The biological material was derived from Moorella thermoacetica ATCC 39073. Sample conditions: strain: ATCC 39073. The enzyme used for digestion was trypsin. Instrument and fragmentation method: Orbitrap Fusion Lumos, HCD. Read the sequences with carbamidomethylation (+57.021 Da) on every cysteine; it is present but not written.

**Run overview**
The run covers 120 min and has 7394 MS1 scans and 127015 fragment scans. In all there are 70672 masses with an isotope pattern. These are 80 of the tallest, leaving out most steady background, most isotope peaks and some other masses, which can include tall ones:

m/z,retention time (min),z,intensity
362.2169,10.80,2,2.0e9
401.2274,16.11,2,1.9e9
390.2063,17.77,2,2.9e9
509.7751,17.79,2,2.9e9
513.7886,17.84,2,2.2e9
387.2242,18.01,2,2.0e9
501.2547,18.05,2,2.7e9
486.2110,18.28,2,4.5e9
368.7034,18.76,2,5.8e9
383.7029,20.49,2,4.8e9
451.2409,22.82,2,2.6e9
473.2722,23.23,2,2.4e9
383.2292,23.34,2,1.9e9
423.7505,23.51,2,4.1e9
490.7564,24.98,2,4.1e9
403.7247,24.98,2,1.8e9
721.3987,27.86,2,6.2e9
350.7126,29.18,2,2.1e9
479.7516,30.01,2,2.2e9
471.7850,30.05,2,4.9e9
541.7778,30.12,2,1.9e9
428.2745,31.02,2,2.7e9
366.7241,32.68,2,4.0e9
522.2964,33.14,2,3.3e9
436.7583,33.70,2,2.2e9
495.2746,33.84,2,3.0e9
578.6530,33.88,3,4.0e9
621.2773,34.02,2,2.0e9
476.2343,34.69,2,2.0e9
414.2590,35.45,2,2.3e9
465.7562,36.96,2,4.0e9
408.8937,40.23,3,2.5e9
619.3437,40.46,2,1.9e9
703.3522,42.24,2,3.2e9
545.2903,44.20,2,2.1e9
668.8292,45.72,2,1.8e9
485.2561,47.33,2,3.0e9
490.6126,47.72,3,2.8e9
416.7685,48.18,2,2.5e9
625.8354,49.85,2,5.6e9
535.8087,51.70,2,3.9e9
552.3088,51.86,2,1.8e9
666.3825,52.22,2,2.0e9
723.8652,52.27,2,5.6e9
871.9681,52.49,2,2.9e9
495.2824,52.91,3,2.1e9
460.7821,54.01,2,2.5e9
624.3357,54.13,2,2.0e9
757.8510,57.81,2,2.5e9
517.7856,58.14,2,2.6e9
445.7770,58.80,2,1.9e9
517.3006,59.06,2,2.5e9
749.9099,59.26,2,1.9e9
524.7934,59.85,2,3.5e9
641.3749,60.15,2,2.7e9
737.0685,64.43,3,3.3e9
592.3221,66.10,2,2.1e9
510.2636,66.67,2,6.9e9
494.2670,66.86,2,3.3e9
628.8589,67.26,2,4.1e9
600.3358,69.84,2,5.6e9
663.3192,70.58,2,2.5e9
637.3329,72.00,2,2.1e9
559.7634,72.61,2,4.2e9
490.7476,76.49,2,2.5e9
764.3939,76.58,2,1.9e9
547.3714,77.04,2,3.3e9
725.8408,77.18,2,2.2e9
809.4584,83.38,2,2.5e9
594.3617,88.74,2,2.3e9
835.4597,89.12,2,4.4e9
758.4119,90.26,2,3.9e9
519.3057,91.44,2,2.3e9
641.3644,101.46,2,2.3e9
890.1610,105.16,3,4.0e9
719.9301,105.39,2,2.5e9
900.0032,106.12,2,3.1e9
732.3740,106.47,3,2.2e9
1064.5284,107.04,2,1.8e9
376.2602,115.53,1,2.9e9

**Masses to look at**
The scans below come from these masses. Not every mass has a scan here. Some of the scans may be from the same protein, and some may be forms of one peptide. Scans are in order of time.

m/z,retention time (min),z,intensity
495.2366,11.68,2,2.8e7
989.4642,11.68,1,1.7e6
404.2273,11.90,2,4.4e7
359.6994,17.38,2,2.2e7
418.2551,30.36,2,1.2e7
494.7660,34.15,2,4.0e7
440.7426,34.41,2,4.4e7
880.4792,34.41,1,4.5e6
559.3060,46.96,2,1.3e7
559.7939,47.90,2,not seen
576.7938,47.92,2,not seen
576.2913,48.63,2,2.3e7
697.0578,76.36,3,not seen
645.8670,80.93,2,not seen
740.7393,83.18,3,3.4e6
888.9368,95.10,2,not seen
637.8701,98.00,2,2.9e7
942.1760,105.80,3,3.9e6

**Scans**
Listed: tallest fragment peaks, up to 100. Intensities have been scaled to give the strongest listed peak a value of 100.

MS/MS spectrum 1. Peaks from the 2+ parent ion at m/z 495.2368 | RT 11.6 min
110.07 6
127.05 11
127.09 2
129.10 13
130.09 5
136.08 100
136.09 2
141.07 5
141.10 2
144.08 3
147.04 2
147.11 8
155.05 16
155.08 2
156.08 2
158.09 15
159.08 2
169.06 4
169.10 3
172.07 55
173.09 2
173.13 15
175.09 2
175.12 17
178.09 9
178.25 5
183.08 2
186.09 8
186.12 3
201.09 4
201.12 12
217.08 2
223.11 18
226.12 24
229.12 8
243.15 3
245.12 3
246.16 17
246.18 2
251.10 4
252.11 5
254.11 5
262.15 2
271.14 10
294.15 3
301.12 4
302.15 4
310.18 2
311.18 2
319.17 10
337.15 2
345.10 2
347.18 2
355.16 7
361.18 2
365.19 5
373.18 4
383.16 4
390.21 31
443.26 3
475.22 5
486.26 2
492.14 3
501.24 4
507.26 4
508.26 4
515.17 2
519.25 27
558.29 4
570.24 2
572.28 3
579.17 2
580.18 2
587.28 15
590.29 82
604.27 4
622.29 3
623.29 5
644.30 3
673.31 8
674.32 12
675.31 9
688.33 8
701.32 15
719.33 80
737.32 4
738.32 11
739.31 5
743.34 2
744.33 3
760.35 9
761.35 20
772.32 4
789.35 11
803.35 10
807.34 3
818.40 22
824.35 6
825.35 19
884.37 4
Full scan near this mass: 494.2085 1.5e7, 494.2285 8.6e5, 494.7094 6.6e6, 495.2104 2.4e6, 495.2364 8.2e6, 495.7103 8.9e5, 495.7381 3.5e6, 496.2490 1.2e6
Peak labels: a2 144.08, b2-17 155.05, y1-17 158.09, b2 172.07, EA-28 internal 173.09, y1 175.12, EA-18 internal 183.08, EA internal 201.09, VE-28 internal 201.12, VE internal 229.12, a3 243.15, y2-17 245.12, b3-17 254.11, y2 262.15, b3 271.14, y3-17 302.15, y3 319.17, y4-17 373.18, b4-17 383.16, y4 390.21, y5-18 501.24, y5 519.25, y6-18 572.28, y6 590.29, y7-18 701.32, y7 719.33, y8 818.40
Plausible peptides:
1) GNVEAEAGSR [99%]
Protein: UDP-N-acetylglucosamine 1-carboxyvinyltransferase (murA, Q2RFY2)
Likely also present: YSDDNM[Oxidation]VK [z=2] - y1 147.11, y2 246.18, b2 251.10, y4 507.26, y5 622.29, y6 737.32, y7 824.35

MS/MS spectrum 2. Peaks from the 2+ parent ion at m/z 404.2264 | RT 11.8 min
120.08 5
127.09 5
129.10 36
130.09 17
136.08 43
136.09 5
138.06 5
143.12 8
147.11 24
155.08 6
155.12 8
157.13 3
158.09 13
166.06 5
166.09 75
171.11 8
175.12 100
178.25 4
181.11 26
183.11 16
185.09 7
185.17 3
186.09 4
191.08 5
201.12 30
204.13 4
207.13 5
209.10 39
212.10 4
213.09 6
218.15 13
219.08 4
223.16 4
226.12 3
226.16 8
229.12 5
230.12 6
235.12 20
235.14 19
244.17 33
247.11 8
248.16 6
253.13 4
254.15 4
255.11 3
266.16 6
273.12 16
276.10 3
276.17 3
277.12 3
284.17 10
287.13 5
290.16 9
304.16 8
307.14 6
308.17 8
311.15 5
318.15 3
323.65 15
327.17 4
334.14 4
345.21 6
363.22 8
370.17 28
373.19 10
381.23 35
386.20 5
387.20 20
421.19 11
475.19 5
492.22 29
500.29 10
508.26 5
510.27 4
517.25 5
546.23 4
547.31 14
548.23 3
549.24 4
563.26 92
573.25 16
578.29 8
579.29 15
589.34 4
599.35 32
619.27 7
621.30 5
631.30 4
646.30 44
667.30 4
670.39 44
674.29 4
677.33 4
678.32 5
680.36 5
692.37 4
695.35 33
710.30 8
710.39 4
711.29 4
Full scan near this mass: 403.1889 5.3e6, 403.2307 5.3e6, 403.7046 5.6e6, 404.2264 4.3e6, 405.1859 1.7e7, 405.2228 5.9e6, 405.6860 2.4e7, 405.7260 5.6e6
Peak labels: y1-17 158.09, y1 175.12, a2 181.11, b2 209.10, y2-17 273.12, b3-18 290.16, b3 308.17, y3-17 370.17, y3 387.20, y4 500.29, y5 599.35, y6 670.39
Plausible peptides:
1) HAVIPDR [99%]
Protein: UDP-N-acetylglucosamine 1-carboxyvinyltransferase (murA, Q2RFY2)
Likely also present: VM[Oxidation]AAMDR [z=2] - b2 247.11, b3 318.15, y3 421.19, y4 492.22, y5 563.26, y6 710.30

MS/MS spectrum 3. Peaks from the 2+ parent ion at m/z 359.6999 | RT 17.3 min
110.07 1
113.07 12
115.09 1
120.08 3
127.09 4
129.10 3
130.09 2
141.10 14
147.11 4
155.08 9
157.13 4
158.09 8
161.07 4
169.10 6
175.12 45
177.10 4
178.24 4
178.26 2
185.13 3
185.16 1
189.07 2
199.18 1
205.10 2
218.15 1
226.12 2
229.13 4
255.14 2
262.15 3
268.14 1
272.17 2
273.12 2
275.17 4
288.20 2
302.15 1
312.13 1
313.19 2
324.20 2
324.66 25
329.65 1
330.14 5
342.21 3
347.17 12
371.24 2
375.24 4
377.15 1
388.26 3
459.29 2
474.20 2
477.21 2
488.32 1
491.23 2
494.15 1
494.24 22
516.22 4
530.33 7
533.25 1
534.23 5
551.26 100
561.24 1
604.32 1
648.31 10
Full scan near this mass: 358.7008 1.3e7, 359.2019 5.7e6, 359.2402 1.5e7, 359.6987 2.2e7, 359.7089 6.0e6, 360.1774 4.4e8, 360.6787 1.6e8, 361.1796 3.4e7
Peak labels: y1-18 129.10, y1-17 130.09, y1 147.11, a2 161.07, b2 189.07, y2 218.15, y3 275.17, y4 388.26, y5 459.29, y6 530.33
Plausible peptides:
1) GMAALGAK [90%]
Protein: UDP-N-acetylglucosamine 1-carboxyvinyltransferase (murA, Q2RFY2)
Likely also present: APGFGDR [z=2] - b2 169.10, y1 175.12, b3 226.12, y3 347.17, y4 494.24, y5 551.26, y6 648.31

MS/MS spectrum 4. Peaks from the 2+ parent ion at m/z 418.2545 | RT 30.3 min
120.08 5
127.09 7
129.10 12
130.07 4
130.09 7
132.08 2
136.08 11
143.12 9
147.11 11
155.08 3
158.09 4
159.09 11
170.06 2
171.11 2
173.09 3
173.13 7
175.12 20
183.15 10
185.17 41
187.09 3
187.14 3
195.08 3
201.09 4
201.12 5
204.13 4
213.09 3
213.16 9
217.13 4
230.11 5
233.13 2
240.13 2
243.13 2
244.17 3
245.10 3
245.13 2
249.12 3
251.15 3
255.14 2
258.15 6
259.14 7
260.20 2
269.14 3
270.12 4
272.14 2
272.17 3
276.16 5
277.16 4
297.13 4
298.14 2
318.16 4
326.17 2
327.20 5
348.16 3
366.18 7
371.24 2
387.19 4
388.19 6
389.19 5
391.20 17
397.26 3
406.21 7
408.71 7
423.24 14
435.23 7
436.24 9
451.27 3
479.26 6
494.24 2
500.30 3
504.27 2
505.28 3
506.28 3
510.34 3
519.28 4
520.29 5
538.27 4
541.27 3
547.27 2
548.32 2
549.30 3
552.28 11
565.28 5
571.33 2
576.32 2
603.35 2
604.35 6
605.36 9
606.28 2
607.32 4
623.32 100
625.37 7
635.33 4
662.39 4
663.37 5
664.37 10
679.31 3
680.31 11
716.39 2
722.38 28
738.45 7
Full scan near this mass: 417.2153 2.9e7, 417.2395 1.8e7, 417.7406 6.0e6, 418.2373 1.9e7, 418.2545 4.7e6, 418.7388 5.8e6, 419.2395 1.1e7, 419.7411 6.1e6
Peak labels: y1-18 129.10, y1-17 130.09, y1 147.11, a2 183.15, y2 260.20, b3 326.17, y3 397.26, y4 510.34, a5 548.32, b5 576.32, y5 625.37, y6 738.45
Plausible peptides:
1) PIDLHLK [90%]
Protein: UDP-N-acetylglucosamine 1-carboxyvinyltransferase (murA, Q2RFY2)

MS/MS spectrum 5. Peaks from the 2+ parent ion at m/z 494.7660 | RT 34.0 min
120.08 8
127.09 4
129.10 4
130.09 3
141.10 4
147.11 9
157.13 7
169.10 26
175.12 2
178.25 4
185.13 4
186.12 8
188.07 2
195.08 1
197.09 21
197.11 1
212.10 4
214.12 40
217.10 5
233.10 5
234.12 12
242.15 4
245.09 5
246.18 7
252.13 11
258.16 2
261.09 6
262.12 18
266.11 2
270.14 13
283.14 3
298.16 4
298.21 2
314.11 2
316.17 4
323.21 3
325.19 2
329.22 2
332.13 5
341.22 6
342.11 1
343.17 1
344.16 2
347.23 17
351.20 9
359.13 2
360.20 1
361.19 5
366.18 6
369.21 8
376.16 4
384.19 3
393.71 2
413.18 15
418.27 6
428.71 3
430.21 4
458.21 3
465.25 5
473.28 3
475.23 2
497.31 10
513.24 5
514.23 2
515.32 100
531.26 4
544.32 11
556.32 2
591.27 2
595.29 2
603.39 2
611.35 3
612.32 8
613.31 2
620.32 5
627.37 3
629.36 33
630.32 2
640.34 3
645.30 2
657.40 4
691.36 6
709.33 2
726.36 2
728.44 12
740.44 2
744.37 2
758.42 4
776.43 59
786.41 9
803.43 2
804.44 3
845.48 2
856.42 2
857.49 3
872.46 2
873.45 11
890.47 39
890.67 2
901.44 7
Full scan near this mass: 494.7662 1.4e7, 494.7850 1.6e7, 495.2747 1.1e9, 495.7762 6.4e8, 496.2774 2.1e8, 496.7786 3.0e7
Peak labels: y1 175.12, a2 233.10, b2 261.09, b3-18 314.11, b3 332.13, y3-17 343.17, y3 360.20, y4 473.28, y5 544.32, y6 657.40, y7 728.44, y8 857.49
Plausible peptides:
1) MEAIAIQGR [90%]
Protein: UDP-N-acetylglucosamine 1-carboxyvinyltransferase (murA, Q2RFY2)
Likely also present: VNFNPATVK [z=2] - y1 147.11, b2 214.12, y2 246.18, y3 347.23, b3 361.19, y4 418.27, b4 475.23, y5 515.32, y6 629.36, b7 744.37, y7 776.43, y8 890.47

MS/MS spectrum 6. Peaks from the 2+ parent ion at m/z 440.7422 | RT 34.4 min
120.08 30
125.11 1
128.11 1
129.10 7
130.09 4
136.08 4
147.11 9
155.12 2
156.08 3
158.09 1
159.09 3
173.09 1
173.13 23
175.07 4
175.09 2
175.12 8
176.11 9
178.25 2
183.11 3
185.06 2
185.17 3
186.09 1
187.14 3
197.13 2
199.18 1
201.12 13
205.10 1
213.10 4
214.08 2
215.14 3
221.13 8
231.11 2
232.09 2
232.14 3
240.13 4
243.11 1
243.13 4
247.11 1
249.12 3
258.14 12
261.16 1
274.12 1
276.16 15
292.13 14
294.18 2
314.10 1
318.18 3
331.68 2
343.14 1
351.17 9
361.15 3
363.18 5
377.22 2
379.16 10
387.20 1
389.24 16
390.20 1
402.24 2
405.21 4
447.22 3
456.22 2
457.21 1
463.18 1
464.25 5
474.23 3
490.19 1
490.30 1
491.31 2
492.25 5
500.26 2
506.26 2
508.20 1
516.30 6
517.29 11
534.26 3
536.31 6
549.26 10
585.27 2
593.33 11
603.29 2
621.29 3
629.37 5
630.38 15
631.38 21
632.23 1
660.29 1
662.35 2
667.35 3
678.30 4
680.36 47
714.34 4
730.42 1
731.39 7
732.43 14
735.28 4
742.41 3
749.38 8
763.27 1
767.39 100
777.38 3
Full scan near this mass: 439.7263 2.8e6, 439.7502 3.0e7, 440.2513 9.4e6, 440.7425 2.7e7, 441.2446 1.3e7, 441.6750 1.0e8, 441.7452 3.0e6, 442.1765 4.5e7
Peak labels: immonium F 120.08, y1-18 129.10, y1-17 130.09, y1 147.11, a2 173.13, SS internal 175.07, b2-18 183.11, b2 201.12, GF internal 205.10, SSG-18 internal 214.08, LE-28 internal 215.14, SSG internal 232.09, LE internal 243.13, y2-18 258.14, FL internal 261.16, SGF-18 internal 274.12, y2 276.16, SGF internal 292.13, GFL internal 318.18, y6-18^2 331.68, SSGF internal 379.16, y3 389.24, FLE internal 390.20, SGFL internal 405.21, GFLE internal 447.22, a5 464.25, b5-18 474.23, b5 492.25, y4 536.31, y5 593.33, y6-18 662.35, y6 680.36, y7-18 749.38, y7 767.39
Plausible peptides:
1) ISSGFLEK [99%]
Protein: UDP-N-acetylglucosamine 1-carboxyvinyltransferase (murA, Q2RFY2)

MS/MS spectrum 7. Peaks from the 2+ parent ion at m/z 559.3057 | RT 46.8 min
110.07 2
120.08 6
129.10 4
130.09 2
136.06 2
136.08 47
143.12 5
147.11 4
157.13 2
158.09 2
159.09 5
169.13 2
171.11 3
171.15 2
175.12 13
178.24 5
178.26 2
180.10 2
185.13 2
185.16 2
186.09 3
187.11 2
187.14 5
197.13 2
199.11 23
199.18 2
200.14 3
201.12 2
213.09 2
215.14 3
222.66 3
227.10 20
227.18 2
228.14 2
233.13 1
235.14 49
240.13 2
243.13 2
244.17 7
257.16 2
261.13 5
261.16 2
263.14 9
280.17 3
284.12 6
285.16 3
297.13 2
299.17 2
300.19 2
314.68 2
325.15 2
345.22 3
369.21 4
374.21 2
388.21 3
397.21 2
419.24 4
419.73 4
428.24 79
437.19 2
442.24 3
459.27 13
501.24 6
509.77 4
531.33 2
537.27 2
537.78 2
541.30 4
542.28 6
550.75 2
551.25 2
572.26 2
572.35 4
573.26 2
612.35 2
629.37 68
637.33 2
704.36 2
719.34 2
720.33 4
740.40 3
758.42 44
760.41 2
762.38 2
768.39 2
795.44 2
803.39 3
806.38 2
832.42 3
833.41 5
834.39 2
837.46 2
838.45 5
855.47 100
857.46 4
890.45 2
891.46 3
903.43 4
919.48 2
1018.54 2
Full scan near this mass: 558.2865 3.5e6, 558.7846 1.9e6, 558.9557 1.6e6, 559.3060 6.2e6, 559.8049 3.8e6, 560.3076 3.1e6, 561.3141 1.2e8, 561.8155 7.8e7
Peak labels: immonium Y 136.08, GI-28 internal 143.12, y1-17 158.09, GI internal 171.11, y1 175.12, PE-28 internal 199.11, IN-28 internal 200.14, PE internal 227.10, IN internal 228.14, a2 235.14, b2 263.14, PEG internal 284.12, GIN internal 285.16, y3 345.22, PEGI internal 397.21, y8-18^2 419.24, y8^2 428.24, y4-17 442.24, y4 459.27, y9^2 509.77, y5 572.35, y6-17 612.35, y6 629.37, y7-18 740.40, y7 758.42, y8-18 837.46, y8-17 838.45, y8 855.47, y9 1018.54
Plausible peptides:
1) VYPEGINGLR [99%]
Protein: UDP-N-acetylglucosamine 1-carboxyvinyltransferase (murA, Q2RFY2)

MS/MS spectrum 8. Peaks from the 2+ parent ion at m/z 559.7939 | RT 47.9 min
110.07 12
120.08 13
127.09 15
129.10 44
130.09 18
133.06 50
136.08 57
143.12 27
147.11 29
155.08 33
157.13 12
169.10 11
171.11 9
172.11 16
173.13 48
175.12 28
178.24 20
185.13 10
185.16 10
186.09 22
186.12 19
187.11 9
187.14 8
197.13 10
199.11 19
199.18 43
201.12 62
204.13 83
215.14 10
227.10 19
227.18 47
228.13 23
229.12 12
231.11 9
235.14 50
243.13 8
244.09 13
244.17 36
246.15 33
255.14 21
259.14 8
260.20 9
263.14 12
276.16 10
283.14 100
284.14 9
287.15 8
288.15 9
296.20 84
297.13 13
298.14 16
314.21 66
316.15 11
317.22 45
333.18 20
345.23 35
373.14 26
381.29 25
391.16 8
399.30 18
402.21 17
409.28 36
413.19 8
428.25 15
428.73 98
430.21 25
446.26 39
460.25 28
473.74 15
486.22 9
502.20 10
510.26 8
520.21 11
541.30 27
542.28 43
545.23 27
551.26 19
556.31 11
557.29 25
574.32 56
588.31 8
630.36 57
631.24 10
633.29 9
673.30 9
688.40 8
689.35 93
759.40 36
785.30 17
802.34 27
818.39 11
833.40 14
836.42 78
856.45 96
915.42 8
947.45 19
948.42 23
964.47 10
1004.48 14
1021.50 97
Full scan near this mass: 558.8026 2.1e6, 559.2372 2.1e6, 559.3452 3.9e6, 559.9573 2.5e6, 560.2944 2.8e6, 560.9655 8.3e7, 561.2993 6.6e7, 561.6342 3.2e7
Against scan 7, the neutral mass is about 0.98 Da heavier. Shared peaks include scan 7's b2, y1 and y3. Shifted by that mass, divided by the ion's charge: that scan's y4 to 460.25, y6 to 630.36, y7 to 759.40, y8 to 856.45, y8^2 to 428.73.
Peak labels: immonium Y 136.08, y1 175.12, a2 235.14, b2 263.14, y3 345.23, y8^2 428.73, y4 460.25, y9^2 510.26, y5-17 556.31, y6 630.36, y7 759.40, y8 856.45
Plausible peptides:
1) VYPEGIN[Deamidated]GLR [99%]
Protein: UDP-N-acetylglucosamine 1-carboxyvinyltransferase (murA, Q2RFY2)

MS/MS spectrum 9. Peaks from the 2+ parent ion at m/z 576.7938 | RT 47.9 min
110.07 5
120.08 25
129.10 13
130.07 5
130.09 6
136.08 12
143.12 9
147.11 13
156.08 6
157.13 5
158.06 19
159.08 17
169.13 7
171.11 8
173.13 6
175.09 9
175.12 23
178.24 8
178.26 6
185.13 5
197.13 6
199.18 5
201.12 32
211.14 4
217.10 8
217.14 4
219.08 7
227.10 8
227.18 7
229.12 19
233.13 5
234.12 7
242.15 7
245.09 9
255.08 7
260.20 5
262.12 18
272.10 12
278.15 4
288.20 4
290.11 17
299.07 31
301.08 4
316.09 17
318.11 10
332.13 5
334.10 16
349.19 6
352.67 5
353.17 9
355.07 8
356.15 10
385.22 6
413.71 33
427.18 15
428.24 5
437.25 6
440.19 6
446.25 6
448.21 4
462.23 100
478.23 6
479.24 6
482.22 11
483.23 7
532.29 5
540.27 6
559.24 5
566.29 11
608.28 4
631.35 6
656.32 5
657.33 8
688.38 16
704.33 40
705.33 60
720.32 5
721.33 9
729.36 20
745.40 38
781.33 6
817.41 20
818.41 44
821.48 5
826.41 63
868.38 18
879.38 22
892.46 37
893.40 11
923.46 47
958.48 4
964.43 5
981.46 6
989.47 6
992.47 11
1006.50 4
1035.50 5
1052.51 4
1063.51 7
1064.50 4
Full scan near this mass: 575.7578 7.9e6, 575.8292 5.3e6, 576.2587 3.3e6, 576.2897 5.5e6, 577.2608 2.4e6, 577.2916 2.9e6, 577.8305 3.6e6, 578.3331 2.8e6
Peak labels: immonium Y 136.08, y1 175.12, a2 201.12, b2 229.12, y6^2 413.71, y3 437.25, y7^2 462.23, y4 566.29, y5 729.36, y6 826.41, y7 923.46, y8 1052.51
Plausible peptides:
1) VEPPYEYVR picked at isotope +1 [99%]
Protein: UDP-N-acetylglucosamine 1-carboxyvinyltransferase (murA, Q2RFY2)

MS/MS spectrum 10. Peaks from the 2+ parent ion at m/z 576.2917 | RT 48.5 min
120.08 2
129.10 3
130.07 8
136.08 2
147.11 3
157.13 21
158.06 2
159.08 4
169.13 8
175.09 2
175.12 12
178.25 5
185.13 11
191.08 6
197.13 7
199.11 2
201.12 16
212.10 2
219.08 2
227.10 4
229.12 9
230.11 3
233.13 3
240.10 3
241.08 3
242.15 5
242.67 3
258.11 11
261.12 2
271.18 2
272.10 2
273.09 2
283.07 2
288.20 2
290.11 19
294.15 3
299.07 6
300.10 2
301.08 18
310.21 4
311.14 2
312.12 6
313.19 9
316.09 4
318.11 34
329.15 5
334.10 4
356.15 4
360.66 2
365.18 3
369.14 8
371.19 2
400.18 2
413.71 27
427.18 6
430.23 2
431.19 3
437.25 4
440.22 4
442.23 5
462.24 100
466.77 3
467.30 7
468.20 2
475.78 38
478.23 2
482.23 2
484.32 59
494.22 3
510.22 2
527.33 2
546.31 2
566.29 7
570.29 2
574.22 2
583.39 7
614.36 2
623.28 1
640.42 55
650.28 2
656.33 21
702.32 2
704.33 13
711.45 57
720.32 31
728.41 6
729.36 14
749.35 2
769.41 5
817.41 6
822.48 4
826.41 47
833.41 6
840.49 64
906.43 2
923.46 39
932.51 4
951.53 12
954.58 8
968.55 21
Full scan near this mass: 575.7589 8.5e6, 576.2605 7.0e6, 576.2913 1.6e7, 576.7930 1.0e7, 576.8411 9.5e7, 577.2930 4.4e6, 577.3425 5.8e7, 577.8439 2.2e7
Peak labels: immonium Y 136.08, y1 175.12, a2 201.12, b2 229.12, y5^2 365.18, y6^2 413.71, y3 437.25, y7^2 462.24, y4 566.29, PPYEY internal 650.28, y5 729.36, PPYEYV internal 749.35, y6 826.41, y7-17 906.43, y7 923.46
Plausible peptides:
1) VEPPYEYVR [90%]
Protein: UDP-N-acetylglucosamine 1-carboxyvinyltransferase (murA, Q2RFY2)
Likely also present: ALQEAGVPVLR [z=2] - b2 185.13, y2 288.20, b3 313.19, b4 442.23, y4 484.32, b6 570.29, y5 583.39, y6 640.42, y7 711.45, y8 840.49, y9 968.55

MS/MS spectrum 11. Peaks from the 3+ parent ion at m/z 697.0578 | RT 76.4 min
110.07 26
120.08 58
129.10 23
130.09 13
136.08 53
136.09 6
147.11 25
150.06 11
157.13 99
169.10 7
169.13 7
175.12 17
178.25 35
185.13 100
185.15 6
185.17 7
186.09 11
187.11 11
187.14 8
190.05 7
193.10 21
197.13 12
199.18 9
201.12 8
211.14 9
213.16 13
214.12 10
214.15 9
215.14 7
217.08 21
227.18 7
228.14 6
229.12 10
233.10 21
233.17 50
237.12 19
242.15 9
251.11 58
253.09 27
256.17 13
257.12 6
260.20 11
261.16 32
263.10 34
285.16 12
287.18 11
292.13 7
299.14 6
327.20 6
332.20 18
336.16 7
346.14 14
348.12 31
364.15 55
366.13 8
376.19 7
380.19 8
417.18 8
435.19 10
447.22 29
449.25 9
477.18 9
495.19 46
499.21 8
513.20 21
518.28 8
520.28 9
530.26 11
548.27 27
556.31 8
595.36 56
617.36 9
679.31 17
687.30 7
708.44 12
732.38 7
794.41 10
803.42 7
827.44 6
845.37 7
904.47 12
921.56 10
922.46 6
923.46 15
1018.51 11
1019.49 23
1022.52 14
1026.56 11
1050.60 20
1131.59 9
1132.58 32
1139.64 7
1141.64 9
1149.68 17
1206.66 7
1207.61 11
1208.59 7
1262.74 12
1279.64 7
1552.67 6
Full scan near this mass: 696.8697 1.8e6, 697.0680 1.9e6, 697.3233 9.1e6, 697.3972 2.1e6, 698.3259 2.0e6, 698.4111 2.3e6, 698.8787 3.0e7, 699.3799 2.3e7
Peak labels: immonium H 110.07, y1-18 129.10, y1-17 130.09, y1 147.11, a2 157.13, b2 185.13, AAA internal 214.12, b3 256.17, y2 260.20, AAAA internal 285.16, b4 327.20, IPTH internal 449.25, b7 556.31, y5 595.36, y6 708.44, b10 827.44, y8 921.56, y9 1050.60, y10 1149.68, y11 1262.74
Plausible peptides:
1) IAAAATGGDVLVENVIPTHLK [99%]
Protein: UDP-N-acetylglucosamine 1-carboxyvinyltransferase (murA, Q2RFY2)

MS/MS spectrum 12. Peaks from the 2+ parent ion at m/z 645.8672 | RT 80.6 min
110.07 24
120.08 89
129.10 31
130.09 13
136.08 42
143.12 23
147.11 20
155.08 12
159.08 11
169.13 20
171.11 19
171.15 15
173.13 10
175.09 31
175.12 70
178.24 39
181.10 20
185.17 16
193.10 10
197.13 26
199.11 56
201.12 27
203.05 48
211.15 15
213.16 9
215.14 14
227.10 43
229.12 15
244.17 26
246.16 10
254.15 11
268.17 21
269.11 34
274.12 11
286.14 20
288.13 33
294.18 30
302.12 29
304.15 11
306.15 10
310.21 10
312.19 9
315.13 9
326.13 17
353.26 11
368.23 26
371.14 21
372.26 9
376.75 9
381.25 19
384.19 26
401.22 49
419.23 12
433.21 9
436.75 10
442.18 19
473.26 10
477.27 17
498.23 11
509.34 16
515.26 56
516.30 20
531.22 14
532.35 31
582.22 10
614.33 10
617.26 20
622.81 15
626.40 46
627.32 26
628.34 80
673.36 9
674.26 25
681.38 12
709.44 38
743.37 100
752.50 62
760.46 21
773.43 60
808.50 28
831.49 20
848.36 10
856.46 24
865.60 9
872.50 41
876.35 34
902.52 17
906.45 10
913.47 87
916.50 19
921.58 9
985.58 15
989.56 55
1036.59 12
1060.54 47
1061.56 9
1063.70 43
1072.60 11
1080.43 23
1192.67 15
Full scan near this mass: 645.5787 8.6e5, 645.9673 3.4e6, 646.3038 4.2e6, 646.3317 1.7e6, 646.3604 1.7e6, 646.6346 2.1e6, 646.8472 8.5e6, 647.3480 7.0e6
Peak labels: immonium F 120.08, b2 159.08, y1 175.12, y2 246.16, b3-18 288.13, b3 306.15, b4-18 401.22, b4 419.23, y8^2 436.75, y6 626.40, y7-64 709.44, y7 773.43, y8-64 808.50, y8 872.50, y9-64 921.58, y9 985.58
Plausible peptides:
1) ASFLVM[Oxidation]GPLLAR [99%]
Protein: UDP-N-acetylglucosamine 1-carboxyvinyltransferase (murA, Q2RFY2)
Likely also present: M[Oxidation]HGYQGWFGLDINPER [z=3] - y4 515.26, y5 628.34, y6 743.37, b7 876.35, y8 913.47, y9 1060.54, b9 1080.43

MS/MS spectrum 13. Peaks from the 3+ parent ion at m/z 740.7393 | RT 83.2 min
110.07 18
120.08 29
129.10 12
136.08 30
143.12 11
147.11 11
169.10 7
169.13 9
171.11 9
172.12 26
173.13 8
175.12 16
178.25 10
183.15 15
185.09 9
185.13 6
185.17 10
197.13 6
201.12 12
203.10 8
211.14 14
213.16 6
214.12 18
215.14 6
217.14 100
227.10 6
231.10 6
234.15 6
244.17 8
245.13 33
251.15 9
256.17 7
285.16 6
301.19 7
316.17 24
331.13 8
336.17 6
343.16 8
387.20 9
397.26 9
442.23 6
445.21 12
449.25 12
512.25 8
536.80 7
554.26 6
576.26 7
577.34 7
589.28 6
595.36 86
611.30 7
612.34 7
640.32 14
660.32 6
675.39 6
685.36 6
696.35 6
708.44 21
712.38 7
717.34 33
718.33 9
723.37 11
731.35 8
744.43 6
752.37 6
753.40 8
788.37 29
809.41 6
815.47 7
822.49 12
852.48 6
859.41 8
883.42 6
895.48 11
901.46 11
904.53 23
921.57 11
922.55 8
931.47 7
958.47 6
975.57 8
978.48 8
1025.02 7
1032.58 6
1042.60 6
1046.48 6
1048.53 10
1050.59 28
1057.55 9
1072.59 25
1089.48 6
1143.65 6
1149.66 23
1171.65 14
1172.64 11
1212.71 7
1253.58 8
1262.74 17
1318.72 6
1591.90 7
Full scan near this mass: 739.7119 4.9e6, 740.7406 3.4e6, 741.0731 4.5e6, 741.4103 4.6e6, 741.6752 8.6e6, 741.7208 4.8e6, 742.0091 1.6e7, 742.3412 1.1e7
Compared with scan 11, this peptide measures about 131.04 Da heavier. Recurring here: that scan's y1, y5, y6, y9, y10 and y11. Shifted by that mass: scan 11's b2 to 316.17 (b3 here), b3 to 387.20 (b4 here), b10 to 958.47 (b11 here).
Peak labels: immonium H 110.07, y1-18 129.10, y1 147.11, AAA internal 214.12, a2 217.14, b2 245.13, IAA internal 256.17, AAAA internal 285.16, b3 316.17, TGGD internal 331.13, PTH internal 336.17, VEN internal 343.16, b4 387.20, y3 397.26, VENV internal 442.23, IPTH internal 449.25, y5-18 577.34, y5 595.36, y6 708.44, b10 859.41, y8-17 904.53, b11 958.47, y9-18 1032.58, y9 1050.59, y10 1149.66, y11 1262.74
Plausible peptides:
1) MIAAAATGGDVLVENVIPTHLK [99%]
Protein: UDP-N-acetylglucosamine 1-carboxyvinyltransferase (murA, Q2RFY2)

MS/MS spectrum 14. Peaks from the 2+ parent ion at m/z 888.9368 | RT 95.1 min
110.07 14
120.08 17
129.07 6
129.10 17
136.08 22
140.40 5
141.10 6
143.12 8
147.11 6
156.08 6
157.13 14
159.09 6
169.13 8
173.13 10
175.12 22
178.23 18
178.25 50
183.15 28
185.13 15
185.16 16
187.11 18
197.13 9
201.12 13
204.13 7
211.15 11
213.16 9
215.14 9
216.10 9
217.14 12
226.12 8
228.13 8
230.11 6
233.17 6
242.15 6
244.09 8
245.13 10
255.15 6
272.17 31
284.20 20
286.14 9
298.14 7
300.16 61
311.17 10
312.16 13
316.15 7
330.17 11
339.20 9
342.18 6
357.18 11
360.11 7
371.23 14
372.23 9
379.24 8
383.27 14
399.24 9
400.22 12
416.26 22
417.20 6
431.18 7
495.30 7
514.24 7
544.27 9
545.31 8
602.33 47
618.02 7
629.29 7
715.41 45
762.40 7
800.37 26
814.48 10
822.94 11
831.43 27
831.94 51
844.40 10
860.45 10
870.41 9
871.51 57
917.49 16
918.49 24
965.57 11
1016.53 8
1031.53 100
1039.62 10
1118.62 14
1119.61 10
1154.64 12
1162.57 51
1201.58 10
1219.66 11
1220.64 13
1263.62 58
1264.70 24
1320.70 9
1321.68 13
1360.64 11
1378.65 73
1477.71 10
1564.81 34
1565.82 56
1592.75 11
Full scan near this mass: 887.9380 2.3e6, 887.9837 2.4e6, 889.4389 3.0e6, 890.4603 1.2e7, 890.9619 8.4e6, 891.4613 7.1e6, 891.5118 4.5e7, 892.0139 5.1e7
Peak labels: a2 157.13, y1 175.12, b2 185.13, LGA internal 242.15, ADV internal 286.14, VDT-18 internal 298.14, b3 300.16, VDT internal 316.15, GELG internal 357.18, y4-17 399.24, y4 416.26, DVDT internal 431.18, y5 545.31, y6 602.33, y7 715.41, y8 814.48, y9 871.51, y10 1031.53, y11 1162.57, y12 1263.62, y13-18 1360.64, y13 1378.65, y14 1477.71, y15 1592.75
Plausible peptides:
1) LADVDTMCGVIGELGAR [99%]
Protein: UDP-N-acetylglucosamine 1-carboxyvinyltransferase (murA, Q2RFY2)

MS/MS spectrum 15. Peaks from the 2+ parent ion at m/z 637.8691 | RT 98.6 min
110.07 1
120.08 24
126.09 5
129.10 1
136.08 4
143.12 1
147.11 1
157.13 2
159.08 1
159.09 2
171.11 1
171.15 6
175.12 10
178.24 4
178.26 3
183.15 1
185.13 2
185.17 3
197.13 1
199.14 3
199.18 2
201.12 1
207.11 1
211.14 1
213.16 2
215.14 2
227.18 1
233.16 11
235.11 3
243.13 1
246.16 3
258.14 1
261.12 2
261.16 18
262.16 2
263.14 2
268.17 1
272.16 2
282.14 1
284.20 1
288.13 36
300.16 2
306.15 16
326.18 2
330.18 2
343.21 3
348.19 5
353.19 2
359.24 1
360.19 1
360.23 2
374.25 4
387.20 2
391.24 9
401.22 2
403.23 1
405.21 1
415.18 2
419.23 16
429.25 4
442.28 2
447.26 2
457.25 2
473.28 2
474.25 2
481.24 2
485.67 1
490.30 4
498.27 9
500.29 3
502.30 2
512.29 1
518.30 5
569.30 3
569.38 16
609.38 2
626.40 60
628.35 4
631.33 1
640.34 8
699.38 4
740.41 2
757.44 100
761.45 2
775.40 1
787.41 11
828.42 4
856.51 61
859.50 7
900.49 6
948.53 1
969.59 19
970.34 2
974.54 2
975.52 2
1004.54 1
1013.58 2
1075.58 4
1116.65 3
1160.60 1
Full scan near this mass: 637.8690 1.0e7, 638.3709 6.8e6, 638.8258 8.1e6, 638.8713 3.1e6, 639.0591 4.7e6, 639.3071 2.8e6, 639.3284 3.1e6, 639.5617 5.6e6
Against scan 12, this peptide measures about 16.00 Da lighter. The peaks in common include that scan's b2, b3, b4, y1, y2 and y6. Shifted by that mass: scan 12's y7 to 757.44, y8 to 856.51, y9 to 969.59.
Peak labels: immonium F 120.08, LA-28 internal 157.13, b2 159.08, y1 175.12, PL-28 internal 183.15, LA internal 185.13, LV-28 internal 185.17, LL-28 internal 199.18, SF-28 internal 207.11, PL internal 211.14, LV internal 213.16, LL internal 227.18, FL-28 internal 233.16, SF internal 235.11, y2 246.16, FL internal 261.16, GPL internal 268.17, b3-18 288.13, b3 306.15, SFL-18 internal 330.18, SFL internal 348.19, y3 359.24, FLV internal 360.23, a4 391.24, b4-18 401.22, b4 419.23, SFLV internal 447.26, a5 490.30, b5-18 500.29, b5 518.30, y5 569.38, y6-17 609.38, y6 626.40, b6-18 631.33, y7-17 740.41, y7 757.44, y8 856.51, y9 969.59, y10 1116.65
Plausible peptides:
1) ASFLVMGPLLAR [99%]
Protein: UDP-N-acetylglucosamine 1-carboxyvinyltransferase (murA, Q2RFY2)

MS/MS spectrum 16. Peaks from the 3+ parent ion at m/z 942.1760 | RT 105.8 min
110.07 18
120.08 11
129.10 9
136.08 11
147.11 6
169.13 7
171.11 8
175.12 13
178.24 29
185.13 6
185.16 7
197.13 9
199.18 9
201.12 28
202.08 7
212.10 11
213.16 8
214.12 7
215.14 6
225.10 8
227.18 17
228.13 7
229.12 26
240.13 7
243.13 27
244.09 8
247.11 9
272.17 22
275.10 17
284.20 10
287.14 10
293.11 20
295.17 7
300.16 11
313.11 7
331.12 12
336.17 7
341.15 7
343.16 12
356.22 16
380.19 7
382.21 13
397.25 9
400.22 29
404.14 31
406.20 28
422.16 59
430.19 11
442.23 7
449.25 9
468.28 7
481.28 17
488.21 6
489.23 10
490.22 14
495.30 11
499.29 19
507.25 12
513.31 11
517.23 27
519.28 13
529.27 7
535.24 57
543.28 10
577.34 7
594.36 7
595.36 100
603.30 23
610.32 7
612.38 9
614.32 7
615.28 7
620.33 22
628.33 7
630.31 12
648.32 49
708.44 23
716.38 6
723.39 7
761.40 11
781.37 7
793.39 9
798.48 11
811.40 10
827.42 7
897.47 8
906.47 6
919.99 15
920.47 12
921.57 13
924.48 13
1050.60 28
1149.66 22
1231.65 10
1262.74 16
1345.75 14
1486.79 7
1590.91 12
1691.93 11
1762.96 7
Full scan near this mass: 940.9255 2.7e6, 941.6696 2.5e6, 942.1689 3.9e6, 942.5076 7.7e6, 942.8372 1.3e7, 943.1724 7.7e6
Compared with scan 13, the neutral mass is about 604.31 Da heavier. Shared peaks include scan 13's y1, y3, y5, y6, y9, y10 and y11.
Peak labels: immonium H 110.07, immonium F 120.08, y1-18 129.10, y1 147.11, a2 201.12, AAA internal 214.12, b2 229.12, ATGG internal 287.14, b3 300.16, TGGD internal 331.12, PTH internal 336.17, VEN internal 343.16, y3 397.25, VENV internal 442.23, IPTH internal 449.25, y4-17 481.28, y5-18 577.34, y5 595.36, y6 708.44, y9 1050.60, y10 1149.66, y11 1262.74, y16 1691.93, y17 1762.96
Plausible peptides:
1) VEAGTFMIAAAATGGDVLVENVIPTHLK [90%]
Protein: UDP-N-acetylglucosamine 1-carboxyvinyltransferase (murA, Q2RFY2)

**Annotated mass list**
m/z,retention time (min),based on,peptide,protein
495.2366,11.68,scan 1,GNVEAEAGSR,murA
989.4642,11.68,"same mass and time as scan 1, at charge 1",GNVEAEAGSR,murA
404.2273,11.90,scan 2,HAVIPDR,murA
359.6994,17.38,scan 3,GMAALGAK,murA
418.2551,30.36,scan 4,PIDLHLK,murA
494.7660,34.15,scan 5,MEAIAIQGR,murA
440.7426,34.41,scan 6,ISSGFLEK,murA
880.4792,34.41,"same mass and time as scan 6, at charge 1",ISSGFLEK,murA
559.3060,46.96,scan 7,VYPEGINGLR,murA
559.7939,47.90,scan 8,VYPEGIN[Deamidated]GLR,murA
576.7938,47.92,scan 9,VEPPYEYVR picked at isotope +1,murA
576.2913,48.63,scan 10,VEPPYEYVR,murA
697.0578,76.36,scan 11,IAAAATGGDVLVENVIPTHLK,murA
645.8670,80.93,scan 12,ASFLVM[Oxidation]GPLLAR,murA
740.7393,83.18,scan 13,MIAAAATGGDVLVENVIPTHLK,murA
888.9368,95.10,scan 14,LADVDTMCGVIGELGAR,murA
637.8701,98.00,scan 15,ASFLVMGPLLAR,murA
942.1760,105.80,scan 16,VEAGTFMIAAAATGGDVLVENVIPTHLK,murA

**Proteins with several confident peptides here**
- Scans 1, 2, 3, 4, 5, 6, 7, 8, 9, 10, 11, 12, 13, 14, 15 and 16: 13 peptides of UDP-N-acetylglucosamine 1-carboxyvinyltransferase (murA, Q2RFY2). These scans cover residues 1-9, 47-90, 94-105, 123-137, 143-152 and 228-262 of its 419 residues.